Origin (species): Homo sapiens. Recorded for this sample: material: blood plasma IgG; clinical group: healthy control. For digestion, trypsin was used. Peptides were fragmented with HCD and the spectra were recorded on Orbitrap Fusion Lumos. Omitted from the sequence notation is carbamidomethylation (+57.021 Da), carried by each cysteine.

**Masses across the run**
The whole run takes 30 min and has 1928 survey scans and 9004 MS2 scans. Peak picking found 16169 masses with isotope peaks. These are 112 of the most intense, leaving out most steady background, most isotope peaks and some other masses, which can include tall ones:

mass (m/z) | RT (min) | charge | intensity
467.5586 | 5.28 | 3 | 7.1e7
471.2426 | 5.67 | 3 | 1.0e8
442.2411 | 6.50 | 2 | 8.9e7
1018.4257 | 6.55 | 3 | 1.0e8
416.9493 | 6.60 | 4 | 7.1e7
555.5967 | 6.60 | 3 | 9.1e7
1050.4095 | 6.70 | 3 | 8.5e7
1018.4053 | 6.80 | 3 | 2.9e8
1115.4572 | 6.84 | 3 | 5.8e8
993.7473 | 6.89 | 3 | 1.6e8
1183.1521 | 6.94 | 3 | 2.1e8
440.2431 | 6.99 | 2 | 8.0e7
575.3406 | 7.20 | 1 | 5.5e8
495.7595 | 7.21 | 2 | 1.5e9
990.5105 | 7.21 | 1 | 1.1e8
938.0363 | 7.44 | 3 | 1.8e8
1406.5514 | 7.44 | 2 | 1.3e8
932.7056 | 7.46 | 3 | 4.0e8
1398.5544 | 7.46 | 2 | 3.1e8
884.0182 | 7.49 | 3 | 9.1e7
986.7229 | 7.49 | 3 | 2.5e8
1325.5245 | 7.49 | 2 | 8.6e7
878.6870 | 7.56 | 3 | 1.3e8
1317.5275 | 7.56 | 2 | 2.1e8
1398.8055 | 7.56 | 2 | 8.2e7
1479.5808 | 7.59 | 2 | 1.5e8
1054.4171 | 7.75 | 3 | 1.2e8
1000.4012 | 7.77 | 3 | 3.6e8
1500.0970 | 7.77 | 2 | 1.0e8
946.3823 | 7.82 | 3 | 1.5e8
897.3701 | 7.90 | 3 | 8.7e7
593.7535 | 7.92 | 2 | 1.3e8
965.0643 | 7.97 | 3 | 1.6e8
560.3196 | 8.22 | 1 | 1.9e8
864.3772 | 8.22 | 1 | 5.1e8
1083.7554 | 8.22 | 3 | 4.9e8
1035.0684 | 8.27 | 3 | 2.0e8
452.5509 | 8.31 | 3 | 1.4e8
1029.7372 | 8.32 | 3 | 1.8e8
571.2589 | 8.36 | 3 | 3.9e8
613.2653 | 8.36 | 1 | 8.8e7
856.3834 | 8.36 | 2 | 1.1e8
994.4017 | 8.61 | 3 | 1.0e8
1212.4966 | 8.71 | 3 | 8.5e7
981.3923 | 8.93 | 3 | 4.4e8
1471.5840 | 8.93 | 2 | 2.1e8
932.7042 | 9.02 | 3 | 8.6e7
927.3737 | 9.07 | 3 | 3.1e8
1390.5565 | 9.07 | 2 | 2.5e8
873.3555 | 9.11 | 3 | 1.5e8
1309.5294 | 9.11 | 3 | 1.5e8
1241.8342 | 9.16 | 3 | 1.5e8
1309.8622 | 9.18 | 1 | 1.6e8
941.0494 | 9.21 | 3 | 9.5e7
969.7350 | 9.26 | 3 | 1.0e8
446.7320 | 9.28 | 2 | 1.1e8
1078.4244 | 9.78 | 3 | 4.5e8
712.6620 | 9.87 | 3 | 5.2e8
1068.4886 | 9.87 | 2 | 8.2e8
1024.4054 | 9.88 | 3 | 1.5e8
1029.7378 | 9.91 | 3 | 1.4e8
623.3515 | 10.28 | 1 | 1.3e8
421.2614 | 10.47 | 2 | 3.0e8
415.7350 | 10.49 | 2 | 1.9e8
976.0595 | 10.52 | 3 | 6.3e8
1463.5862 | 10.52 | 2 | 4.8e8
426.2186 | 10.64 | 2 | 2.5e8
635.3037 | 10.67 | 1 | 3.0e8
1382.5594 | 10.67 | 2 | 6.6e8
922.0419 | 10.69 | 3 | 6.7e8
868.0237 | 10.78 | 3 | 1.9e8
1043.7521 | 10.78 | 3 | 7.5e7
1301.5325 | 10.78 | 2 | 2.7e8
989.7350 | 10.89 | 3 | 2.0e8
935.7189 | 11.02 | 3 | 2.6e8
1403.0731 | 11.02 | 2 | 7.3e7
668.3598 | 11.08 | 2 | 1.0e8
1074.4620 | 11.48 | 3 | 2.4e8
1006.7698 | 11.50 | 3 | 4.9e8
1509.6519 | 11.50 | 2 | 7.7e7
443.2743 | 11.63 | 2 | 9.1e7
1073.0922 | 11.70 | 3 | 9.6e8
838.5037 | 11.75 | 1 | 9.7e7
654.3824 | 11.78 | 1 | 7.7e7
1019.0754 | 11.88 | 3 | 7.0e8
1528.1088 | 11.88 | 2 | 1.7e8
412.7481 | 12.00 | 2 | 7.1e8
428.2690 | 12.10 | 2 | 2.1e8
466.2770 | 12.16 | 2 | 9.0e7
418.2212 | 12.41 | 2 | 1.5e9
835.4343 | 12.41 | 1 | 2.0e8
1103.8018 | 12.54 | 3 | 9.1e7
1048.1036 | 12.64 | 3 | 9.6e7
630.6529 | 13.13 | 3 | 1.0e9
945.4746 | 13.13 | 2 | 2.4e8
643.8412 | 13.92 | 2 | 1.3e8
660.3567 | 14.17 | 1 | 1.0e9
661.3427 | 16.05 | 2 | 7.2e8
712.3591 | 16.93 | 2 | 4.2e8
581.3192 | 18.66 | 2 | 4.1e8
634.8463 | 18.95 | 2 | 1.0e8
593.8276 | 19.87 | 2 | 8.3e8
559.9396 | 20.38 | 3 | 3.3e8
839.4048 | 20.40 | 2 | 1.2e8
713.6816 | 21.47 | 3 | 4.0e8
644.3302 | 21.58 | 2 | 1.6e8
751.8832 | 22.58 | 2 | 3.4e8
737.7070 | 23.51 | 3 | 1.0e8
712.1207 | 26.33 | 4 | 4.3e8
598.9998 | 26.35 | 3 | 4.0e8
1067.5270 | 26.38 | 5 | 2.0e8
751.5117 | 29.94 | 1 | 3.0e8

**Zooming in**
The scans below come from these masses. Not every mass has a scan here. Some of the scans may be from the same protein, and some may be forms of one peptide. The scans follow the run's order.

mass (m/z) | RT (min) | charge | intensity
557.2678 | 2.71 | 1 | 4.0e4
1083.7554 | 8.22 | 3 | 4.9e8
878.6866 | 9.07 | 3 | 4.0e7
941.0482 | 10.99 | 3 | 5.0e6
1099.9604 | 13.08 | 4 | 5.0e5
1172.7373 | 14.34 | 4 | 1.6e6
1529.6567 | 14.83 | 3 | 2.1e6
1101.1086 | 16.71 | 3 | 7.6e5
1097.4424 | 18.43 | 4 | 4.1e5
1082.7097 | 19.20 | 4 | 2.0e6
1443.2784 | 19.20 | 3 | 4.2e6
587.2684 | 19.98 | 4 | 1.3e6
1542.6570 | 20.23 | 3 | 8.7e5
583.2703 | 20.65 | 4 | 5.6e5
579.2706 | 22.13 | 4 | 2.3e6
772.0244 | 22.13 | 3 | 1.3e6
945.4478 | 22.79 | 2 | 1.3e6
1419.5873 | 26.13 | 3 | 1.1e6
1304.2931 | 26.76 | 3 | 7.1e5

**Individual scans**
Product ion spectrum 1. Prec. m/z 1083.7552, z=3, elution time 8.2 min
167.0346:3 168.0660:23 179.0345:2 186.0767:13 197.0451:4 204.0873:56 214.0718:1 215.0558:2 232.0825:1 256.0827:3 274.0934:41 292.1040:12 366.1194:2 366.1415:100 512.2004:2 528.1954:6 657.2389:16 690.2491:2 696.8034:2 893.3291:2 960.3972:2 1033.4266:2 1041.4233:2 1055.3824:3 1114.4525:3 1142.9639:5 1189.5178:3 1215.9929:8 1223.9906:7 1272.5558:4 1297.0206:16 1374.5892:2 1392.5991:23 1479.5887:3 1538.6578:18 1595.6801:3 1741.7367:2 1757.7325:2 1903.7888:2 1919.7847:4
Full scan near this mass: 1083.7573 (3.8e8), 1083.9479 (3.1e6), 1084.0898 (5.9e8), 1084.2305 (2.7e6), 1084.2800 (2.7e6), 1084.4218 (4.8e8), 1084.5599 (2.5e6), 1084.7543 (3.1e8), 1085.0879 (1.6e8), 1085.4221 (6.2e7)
Identified fragments: no assignments
Putative peptide: unknown

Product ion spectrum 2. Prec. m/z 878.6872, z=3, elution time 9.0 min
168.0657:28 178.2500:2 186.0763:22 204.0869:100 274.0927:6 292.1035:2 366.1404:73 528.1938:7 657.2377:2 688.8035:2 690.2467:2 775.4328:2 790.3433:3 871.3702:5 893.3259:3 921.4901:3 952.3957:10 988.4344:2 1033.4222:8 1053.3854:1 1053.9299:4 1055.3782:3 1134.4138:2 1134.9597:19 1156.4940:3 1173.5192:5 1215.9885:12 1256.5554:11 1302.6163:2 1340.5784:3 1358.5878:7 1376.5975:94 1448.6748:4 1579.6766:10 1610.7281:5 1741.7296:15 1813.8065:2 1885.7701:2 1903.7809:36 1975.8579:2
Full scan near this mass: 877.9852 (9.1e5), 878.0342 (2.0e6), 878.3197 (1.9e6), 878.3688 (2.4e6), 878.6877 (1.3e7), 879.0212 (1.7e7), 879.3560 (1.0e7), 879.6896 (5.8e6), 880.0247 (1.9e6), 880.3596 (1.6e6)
Identified fragments: no assignments
Putative peptide: no confident match

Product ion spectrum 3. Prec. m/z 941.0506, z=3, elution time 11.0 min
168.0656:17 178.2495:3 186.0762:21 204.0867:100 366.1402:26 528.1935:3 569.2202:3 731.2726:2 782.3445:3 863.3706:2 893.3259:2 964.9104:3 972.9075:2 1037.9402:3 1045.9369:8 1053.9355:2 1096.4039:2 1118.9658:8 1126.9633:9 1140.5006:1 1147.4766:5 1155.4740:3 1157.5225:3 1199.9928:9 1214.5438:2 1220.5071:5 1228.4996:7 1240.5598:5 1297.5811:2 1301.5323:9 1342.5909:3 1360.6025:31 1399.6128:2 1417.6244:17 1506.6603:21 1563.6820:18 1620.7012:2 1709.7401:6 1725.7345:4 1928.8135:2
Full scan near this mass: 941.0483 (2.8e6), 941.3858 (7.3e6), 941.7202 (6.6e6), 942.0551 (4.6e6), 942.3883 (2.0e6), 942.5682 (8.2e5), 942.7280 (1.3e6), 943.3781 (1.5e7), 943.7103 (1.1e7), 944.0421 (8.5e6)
Identified fragments: no assignments
Putative peptide: not identified

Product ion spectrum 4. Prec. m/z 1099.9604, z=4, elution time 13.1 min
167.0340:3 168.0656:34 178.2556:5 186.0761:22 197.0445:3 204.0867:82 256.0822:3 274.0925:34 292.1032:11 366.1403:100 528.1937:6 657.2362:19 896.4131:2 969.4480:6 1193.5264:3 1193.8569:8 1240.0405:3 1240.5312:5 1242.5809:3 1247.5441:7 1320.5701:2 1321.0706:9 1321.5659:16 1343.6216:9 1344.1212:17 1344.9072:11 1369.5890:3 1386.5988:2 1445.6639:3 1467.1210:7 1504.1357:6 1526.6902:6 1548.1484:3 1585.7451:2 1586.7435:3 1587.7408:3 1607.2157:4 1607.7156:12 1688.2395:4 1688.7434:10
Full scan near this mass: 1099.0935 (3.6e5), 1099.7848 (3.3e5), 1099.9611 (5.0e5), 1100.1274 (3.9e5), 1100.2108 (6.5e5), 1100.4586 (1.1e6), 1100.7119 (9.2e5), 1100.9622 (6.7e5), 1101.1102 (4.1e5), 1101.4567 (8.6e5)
Identified fragments: no assignments
Putative peptide: no confident match

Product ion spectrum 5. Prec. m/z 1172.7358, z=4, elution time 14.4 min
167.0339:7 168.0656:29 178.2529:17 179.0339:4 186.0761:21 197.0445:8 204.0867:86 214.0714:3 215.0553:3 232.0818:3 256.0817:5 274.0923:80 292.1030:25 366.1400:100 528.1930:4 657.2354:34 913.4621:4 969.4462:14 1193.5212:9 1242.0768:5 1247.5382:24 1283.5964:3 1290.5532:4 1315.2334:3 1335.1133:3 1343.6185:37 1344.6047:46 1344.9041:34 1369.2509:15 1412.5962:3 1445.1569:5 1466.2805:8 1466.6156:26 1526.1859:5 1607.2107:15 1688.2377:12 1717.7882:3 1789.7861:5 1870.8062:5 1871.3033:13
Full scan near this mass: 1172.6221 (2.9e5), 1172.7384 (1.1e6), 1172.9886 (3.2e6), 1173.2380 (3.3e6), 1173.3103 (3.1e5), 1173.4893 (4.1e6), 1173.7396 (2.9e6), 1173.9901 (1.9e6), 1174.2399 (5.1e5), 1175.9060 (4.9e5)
Identified fragments: no assignments
Putative peptide: unknown

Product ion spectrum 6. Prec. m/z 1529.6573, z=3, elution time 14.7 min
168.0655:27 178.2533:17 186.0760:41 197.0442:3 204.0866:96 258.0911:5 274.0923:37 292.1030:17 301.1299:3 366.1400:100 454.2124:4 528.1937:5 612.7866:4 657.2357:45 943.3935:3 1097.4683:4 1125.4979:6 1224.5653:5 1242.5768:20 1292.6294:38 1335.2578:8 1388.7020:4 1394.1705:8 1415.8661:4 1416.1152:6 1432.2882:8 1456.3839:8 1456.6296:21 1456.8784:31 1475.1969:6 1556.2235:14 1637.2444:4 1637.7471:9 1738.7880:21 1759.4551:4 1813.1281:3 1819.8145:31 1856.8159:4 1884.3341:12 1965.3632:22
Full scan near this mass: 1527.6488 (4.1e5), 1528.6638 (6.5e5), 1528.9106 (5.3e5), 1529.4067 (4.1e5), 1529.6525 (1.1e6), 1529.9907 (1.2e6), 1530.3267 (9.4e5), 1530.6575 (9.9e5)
Identified fragments: no assignments
Putative peptide: unidentified

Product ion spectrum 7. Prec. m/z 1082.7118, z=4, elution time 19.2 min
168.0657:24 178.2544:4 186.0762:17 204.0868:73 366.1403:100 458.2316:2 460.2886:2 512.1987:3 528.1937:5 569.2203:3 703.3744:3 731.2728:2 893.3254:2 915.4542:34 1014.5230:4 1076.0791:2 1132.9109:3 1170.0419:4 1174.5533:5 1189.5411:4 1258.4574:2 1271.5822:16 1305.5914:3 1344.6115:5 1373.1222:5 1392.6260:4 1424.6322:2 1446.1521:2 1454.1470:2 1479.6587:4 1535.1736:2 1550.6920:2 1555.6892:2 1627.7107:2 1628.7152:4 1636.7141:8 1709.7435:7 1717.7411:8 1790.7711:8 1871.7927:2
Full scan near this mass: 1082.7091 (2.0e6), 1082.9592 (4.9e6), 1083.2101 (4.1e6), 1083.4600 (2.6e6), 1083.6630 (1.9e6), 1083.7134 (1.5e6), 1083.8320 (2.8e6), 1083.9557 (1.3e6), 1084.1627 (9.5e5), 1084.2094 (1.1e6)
Identified fragments: 366.1403 is HexHexNAc oxonium, 204.0868 is HexNAc oxonium, 915.4542 is y(8), 168.0657 is HexNAc-2H2O oxonium, 186.0762 is HexNAc-H2O oxonium, 1271.5822 is Y1++, 1636.7141 is b(15), 1373.1222 is Y2++, 1174.5533 is y(10), 528.1937 is Hex2HexNAc oxonium, 1170.0419 is Y0++, 1479.6587 is y(13), 1014.5230 is y(9), 1392.6260 is y(12), 703.3744 is y(6), 1305.5914 is y(11), 458.2316 is y(8)++, 1424.6322 is b(13), 1454.1470 is Y3++, 460.2886 is y(4), 1535.1736 is Y4++, 1550.6920 is y(14)
Putative peptide: GLTFQQNASSMCVPDQDTAIR, glycosylated (about 1988 Da of glycan, composition uncertain), taking the precursor as the M+1 isotope peak
Confidence: 90%
Other contenders: -

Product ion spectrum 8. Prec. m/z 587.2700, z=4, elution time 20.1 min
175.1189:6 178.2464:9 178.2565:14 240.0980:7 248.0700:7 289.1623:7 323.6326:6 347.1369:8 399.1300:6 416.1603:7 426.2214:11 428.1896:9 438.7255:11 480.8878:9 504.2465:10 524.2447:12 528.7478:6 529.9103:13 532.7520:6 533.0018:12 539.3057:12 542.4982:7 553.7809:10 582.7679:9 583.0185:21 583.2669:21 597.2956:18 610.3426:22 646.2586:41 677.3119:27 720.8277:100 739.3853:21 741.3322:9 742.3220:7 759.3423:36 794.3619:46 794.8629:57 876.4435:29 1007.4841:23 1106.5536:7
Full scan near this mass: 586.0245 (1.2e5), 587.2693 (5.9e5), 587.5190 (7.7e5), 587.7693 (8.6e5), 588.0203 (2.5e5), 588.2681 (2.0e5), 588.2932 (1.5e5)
Identified fragments: 720.8277 is y(12)++, 794.8629 is y(13)++ isotope, 794.3619 is y(13)++, 646.2586 is b(5), 759.3423 is b(6), 876.4435 is y(7), 677.3119 is y(11)++, 1007.4841 is y(8), 610.3426 is y(5), 739.3853 is y(6), 583.2669 is parent-H2O++++ 2nd isotope, 583.0185 is parent-H2O++++ isotope, 597.2956 is y(10)++, 529.9103 is y(13)+++, 539.3057 is y(4), 533.0018 is y(18)++++ isotope, 426.2214 is y(3), 438.7255 is y(7)++, 553.7809 is y(9)++, 504.2465 is y(8)++, 741.3322 is b(6)-H2O, 480.8878 is y(12)+++, 428.1896 is QQGN internal, 582.7679 is parent-H2O++++, 347.1369 is b(2), 742.3220 is b(6)-NH3, 1106.5536 is y(9), 248.0700 is SC internal, 289.1623 is y(2), 175.1189 is y(1), 532.7520 is y(18)++++
Putative peptide: W(+31.99)QQGNIFSCSVMHEALHNR
Confidence: 85%
Other contenders: something unlisted (prob. 15%)

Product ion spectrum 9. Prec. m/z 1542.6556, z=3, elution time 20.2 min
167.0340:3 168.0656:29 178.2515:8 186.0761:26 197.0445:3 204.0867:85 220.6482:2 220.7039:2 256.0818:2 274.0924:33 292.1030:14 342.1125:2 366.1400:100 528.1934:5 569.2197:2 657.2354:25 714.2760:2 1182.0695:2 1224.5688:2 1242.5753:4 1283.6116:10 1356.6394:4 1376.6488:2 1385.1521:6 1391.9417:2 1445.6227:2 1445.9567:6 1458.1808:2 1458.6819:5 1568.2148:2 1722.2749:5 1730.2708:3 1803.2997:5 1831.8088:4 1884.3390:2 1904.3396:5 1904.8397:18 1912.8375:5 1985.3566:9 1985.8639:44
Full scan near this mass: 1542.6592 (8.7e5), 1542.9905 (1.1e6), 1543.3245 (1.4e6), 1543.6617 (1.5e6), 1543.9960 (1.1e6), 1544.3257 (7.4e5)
Identified fragments: no assignments
Putative peptide: no peptide assigned

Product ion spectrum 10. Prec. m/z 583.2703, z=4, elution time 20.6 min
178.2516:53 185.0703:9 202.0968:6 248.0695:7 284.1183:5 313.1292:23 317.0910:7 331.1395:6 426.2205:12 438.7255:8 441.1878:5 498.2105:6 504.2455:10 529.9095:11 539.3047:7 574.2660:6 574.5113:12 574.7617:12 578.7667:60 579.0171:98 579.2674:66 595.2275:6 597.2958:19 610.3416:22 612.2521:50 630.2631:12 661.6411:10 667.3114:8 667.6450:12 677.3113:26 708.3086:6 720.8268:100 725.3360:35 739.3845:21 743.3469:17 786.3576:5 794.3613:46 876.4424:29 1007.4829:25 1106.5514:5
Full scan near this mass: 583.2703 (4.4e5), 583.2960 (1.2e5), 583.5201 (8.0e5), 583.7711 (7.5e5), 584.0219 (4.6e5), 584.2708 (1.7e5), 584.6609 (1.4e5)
Compared with scan 8, this peptide measures about 16.00 Da lighter. The peaks in common include that scan's y(8), y(8)++, y(9), y(10)++, y(11)++, y(12)++, y(13)++ and y(13)+++. Shifted by that mass: scan 8's b(2) to 331.1395, b(5) to 630.2631, b(6) to 743.3469.
Identified fragments: 720.8268 is y(12)++, 579.0171 is parent-NH3++++, 579.2674 is parent-NH3++++ isotope, 578.7667 is parent-H2O++++, 612.2521 is b(5)-H2O, 794.3613 is y(13)++, 725.3360 is b(6)-H2O, 876.4424 is y(7), 677.3113 is y(11)++, 1007.4829 is y(8), 313.1292 is b(2)-H2O, 610.3416 is y(5), 739.3845 is y(6), 597.2958 is y(10)++, 743.3469 is b(6), 667.6450 is y(17)+++ isotope, 630.2631 is b(5), 426.2205 is y(3), 529.9095 is y(13)+++, 504.2455 is y(8)++, 438.7255 is y(7)++, 667.3114 is y(17)+++, 539.3047 is y(4), 248.0695 is SC internal, 331.1395 is b(2), 498.2105 is b(4)-H2O, 441.1878 is b(3)-H2O, 1106.5514 is y(9)
Putative peptide: W(+15.99)QQGNIFSCSVMHEALHNR
Confidence: 65%
Other contenders: QW(+15.99)QGNIFSCSVMHEALHNR (prob. 10%); something unlisted (prob. 25%)

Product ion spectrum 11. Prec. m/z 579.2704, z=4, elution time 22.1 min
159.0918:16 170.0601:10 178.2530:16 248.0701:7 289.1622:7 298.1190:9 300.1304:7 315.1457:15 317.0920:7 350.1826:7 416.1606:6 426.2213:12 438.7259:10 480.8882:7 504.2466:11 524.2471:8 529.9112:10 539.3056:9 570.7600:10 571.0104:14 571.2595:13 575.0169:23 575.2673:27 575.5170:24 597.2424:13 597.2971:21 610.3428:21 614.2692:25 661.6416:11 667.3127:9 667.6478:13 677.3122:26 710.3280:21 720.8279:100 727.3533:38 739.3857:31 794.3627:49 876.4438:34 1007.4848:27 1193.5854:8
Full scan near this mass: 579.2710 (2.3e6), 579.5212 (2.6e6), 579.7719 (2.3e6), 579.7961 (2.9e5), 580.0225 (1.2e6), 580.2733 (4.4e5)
Against scan 8, this peptide measures about 32.00 Da lighter. The peaks in common include scan 8's y(8), y(8)++, y(10)++, y(11)++, y(12)++, y(12)+++, y(13)++ and y(13)+++. Shifted by that mass: that scan's b(2) to 315.1457, b(5) to 614.2692, b(6) to 727.3533.
Identified fragments: 720.8279 is y(12)++, 794.3627 is y(13)++, 727.3533 is b(6), 876.4438 is y(7), 739.3857 is y(6), 1007.4848 is y(8), 575.2673 is parent-NH3++++ isotope, 677.3122 is y(11)++, 614.2692 is b(5), 575.5170 is parent-NH3++++ 2nd isotope, 575.0169 is parent-NH3++++, 597.2971 is y(10)++, 610.3428 is y(5), 710.3280 is b(6)-NH3, 159.0918 is imm. W, 315.1457 is b(2), 597.2424 is b(5)-NH3, 667.6478 is y(17)+++ isotope, 426.2213 is y(3), 504.2466 is y(8)++, 438.7259 is y(7)++, 529.9112 is y(13)+++, 667.3127 is y(17)+++, 539.3056 is y(4), 298.1190 is b(2)-NH3, 1193.5854 is y(10), 480.8882 is y(12)+++, 248.0701 is SC internal, 300.1304 is QGN internal, 289.1622 is y(2)
Putative peptide: WQQGNIFSCSVMHEALHNR
Confidence: 99%
Other contenders: -

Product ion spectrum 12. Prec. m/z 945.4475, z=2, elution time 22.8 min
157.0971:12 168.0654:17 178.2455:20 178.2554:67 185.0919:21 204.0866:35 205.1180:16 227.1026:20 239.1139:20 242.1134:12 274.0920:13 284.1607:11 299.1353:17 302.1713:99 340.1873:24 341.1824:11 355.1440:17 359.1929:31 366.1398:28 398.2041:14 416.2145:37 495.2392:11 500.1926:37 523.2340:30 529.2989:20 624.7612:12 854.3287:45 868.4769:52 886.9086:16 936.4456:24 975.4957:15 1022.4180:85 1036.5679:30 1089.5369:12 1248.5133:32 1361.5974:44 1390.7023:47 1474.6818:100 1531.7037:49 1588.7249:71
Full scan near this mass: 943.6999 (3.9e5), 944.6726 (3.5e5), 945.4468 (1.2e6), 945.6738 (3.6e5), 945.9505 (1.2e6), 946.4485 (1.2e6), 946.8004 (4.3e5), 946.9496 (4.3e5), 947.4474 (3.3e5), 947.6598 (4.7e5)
Identified fragments: 1474.6818 is b(13), 302.1713 is y(3), 1022.4180 is b(9), 1588.7249 is b(15), 868.4769 is y(9), 1531.7037 is b(14), 1390.7023 is y(14), 854.3287 is b(7), 1361.5974 is b(12), 416.2145 is y(5), 500.1926 is b(4), 1248.5133 is b(11), 359.1929 is y(4), 1036.5679 is y(11), 523.2340 is PPCPA internal, 340.1873 is PEL internal, 936.4456 is parent-H2O++, 185.0919 is PS internal, 227.1026 is PE internal, 239.1139 is b(2), 529.2989 is y(6), 299.1353 is GGPS internal, 355.1440 is CPP internal, 886.9086 is b(17)++, 205.1180 is y(2), 398.2041 is y(5)-H2O, 157.0971 is PS-CO internal, 242.1134 is GPS internal, 624.7612 is b(11)++, 341.1824 is y(4)-H2O, 284.1607 is y(3)-H2O
Putative peptide: THTCPPCPAPELLGGPSV
Confidence: 99%
Other contenders: -

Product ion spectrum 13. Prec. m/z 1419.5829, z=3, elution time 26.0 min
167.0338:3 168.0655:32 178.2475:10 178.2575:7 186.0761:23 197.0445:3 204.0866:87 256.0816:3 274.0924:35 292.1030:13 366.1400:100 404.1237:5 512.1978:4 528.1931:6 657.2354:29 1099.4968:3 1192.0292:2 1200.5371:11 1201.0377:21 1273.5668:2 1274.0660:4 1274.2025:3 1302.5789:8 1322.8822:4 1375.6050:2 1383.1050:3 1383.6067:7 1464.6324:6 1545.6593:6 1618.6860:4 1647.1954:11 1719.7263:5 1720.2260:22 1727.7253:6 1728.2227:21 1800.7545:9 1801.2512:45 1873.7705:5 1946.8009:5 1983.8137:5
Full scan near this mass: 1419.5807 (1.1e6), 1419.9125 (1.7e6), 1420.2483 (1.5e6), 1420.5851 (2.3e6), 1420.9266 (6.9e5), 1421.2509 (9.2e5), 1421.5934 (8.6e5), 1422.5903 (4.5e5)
Identified fragments: no assignments
Putative peptide: unassigned

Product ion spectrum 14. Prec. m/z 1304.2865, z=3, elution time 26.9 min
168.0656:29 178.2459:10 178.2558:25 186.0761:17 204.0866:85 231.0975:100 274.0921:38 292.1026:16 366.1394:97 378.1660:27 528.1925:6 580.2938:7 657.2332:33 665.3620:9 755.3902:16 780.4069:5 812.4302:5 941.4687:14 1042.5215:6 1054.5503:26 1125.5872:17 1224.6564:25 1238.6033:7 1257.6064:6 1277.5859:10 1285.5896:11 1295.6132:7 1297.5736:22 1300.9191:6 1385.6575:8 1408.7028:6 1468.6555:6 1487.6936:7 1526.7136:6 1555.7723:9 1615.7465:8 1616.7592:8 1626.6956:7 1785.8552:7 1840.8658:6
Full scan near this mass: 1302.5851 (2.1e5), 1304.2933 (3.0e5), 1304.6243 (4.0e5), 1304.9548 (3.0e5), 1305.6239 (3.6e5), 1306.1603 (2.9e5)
Identified fragments: 231.0975 is y(2), 378.1660 is y(3), 1054.5503 is b(9), 1224.6564 is b(11), 1125.5872 is b(10), 755.3902 is b(7), 941.4687 is b(8), 1616.7592 is y(15) isotope, 1615.7465 is y(15), 1785.8552 is y(17), 1487.6936 is y(14), 1042.5215 is y(9)
Putative peptide: LQVGEEVWLAVN(+0.98)DYYDMVGIQGSDSVFSGFLLFPD
Confidence: 80%
Other contenders: something unlisted (prob. 20%)

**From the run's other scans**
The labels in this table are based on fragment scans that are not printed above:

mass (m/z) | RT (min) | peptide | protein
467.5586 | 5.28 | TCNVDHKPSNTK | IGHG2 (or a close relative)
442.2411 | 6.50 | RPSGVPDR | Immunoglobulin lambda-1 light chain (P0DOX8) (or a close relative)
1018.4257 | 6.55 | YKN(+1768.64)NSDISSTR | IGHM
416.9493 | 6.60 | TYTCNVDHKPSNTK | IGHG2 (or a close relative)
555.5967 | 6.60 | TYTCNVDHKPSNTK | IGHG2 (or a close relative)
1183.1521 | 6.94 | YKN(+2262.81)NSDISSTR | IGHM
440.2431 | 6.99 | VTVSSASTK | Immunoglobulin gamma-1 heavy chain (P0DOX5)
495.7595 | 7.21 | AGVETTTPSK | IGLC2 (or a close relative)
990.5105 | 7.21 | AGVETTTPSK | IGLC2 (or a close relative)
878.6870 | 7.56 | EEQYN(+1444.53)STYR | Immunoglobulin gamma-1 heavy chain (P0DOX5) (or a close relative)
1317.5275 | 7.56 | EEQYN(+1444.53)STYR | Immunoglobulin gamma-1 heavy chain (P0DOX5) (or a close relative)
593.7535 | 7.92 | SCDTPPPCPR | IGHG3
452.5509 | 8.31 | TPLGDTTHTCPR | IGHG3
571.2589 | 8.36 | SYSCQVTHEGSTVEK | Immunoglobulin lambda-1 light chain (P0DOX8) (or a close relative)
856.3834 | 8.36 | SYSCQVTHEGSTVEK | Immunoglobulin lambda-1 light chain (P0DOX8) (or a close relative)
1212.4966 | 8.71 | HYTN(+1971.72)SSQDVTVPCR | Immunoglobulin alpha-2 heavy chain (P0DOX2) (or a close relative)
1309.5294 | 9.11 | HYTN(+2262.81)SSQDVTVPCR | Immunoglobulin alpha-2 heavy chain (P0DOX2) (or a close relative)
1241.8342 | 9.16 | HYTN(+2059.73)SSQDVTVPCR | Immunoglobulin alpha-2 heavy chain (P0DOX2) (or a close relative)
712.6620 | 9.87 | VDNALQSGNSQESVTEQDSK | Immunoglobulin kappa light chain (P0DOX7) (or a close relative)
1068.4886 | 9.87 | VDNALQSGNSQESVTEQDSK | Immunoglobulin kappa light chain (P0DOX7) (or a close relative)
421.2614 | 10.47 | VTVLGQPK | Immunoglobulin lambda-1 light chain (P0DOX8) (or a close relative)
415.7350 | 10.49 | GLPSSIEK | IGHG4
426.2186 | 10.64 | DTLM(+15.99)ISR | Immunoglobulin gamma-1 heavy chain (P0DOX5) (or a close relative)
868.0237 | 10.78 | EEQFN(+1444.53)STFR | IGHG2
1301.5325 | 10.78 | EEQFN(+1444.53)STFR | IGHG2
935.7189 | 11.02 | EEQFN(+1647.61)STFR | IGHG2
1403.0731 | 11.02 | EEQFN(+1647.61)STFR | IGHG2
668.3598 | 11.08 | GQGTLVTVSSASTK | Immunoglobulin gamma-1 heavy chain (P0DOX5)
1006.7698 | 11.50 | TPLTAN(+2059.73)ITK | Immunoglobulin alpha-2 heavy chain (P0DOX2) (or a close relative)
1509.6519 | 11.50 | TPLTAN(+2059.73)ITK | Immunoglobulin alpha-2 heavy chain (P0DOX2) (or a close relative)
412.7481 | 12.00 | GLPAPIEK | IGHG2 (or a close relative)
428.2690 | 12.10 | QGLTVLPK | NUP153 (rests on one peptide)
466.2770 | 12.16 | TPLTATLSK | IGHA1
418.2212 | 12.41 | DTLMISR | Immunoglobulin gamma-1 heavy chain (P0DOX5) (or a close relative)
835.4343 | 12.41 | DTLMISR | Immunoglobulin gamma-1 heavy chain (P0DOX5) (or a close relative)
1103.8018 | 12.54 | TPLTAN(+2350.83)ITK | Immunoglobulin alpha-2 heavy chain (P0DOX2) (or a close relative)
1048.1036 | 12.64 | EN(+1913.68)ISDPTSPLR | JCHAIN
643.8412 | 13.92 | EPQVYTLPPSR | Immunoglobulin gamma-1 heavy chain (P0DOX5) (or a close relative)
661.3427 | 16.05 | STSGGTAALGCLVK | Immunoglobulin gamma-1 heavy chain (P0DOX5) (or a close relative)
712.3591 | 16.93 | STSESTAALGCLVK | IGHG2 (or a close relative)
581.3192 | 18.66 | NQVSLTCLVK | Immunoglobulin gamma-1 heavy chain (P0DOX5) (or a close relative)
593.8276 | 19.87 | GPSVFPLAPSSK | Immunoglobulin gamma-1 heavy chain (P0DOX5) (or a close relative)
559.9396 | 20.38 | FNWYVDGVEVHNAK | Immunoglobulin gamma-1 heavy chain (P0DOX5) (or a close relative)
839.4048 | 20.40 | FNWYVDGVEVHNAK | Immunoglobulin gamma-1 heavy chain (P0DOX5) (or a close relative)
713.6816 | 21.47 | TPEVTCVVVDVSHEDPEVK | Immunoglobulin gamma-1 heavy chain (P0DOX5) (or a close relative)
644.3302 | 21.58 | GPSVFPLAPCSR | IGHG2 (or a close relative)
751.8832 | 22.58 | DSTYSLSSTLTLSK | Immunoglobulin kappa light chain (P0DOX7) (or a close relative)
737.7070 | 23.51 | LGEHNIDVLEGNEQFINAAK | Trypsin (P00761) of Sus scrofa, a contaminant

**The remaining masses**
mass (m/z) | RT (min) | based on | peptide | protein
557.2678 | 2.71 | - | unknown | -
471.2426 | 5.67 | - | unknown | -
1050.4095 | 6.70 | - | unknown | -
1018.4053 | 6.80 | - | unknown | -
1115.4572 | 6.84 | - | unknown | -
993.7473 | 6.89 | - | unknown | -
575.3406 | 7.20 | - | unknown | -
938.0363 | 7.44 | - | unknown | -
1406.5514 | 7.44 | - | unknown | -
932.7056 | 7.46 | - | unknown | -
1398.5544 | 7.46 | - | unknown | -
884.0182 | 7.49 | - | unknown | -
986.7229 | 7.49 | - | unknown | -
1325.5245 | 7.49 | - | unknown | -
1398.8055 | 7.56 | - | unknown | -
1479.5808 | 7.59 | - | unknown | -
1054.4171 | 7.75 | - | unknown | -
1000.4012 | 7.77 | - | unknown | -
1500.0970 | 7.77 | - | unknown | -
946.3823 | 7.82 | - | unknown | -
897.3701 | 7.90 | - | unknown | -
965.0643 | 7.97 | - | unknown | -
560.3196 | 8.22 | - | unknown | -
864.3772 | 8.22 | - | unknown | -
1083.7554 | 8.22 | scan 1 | unknown | -
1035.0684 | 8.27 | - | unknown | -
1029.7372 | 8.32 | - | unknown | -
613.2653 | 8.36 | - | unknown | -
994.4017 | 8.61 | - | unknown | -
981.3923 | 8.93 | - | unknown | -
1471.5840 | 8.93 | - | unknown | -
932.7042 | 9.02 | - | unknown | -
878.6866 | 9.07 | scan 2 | unknown | -
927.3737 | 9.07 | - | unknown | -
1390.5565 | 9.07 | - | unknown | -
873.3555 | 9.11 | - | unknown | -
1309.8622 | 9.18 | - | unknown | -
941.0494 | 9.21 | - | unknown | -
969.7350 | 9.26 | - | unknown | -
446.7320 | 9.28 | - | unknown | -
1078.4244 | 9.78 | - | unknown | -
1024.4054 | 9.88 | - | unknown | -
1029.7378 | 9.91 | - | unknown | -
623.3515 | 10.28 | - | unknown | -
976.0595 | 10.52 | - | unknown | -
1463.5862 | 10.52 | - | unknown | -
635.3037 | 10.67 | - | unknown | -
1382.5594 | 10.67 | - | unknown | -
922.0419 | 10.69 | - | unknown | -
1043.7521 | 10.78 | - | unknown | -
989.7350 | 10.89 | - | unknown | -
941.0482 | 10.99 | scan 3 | unknown | -
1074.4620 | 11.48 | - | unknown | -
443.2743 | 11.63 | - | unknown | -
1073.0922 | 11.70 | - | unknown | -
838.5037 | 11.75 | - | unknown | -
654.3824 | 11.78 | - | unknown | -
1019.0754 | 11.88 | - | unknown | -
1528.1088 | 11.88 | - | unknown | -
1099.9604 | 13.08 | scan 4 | unknown | -
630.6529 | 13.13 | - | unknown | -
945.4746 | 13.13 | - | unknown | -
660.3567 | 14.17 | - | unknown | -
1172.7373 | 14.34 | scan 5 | unknown | -
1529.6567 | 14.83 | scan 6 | unknown | -
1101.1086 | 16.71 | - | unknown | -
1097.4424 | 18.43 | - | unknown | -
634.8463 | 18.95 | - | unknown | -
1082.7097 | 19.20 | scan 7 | GLTFQQNASSMCVPDQDTAIR plus an N-glycan near 1988 Da; its composition is open, taking the precursor as the M+1 isotope peak | IGHM (or a close relative)
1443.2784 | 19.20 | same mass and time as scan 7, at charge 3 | GLTFQQNASSMCVPDQDTAIR with an N-glycan of about 1988 Da, composition not settled, taking the precursor as the M+1 isotope peak | IGHM (or a close relative)
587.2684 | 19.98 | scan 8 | W(+31.99)QQGNIFSCSVMHEALHNR | IGHG3
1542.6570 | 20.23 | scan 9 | unknown | -
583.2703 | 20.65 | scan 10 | W(+15.99)QQGNIFSCSVMHEALHNR (uncertain) | IGHG3, if the peptide is right
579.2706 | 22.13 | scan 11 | WQQGNIFSCSVMHEALHNR | IGHG3
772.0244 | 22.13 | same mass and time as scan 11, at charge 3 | WQQGNIFSCSVMHEALHNR | IGHG3
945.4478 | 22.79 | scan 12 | THTCPPCPAPELLGGPSV | Immunoglobulin gamma-1 heavy chain (P0DOX5) (or a close relative)
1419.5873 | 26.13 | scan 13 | unknown | -
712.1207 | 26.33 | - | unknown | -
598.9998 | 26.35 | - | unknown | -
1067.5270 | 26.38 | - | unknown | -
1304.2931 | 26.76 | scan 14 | LQVGEEVWLAVN(+0.98)DYYDMVGIQGSDSVFSGFLLFPD (uncertain) | C1QC, if the peptide is right
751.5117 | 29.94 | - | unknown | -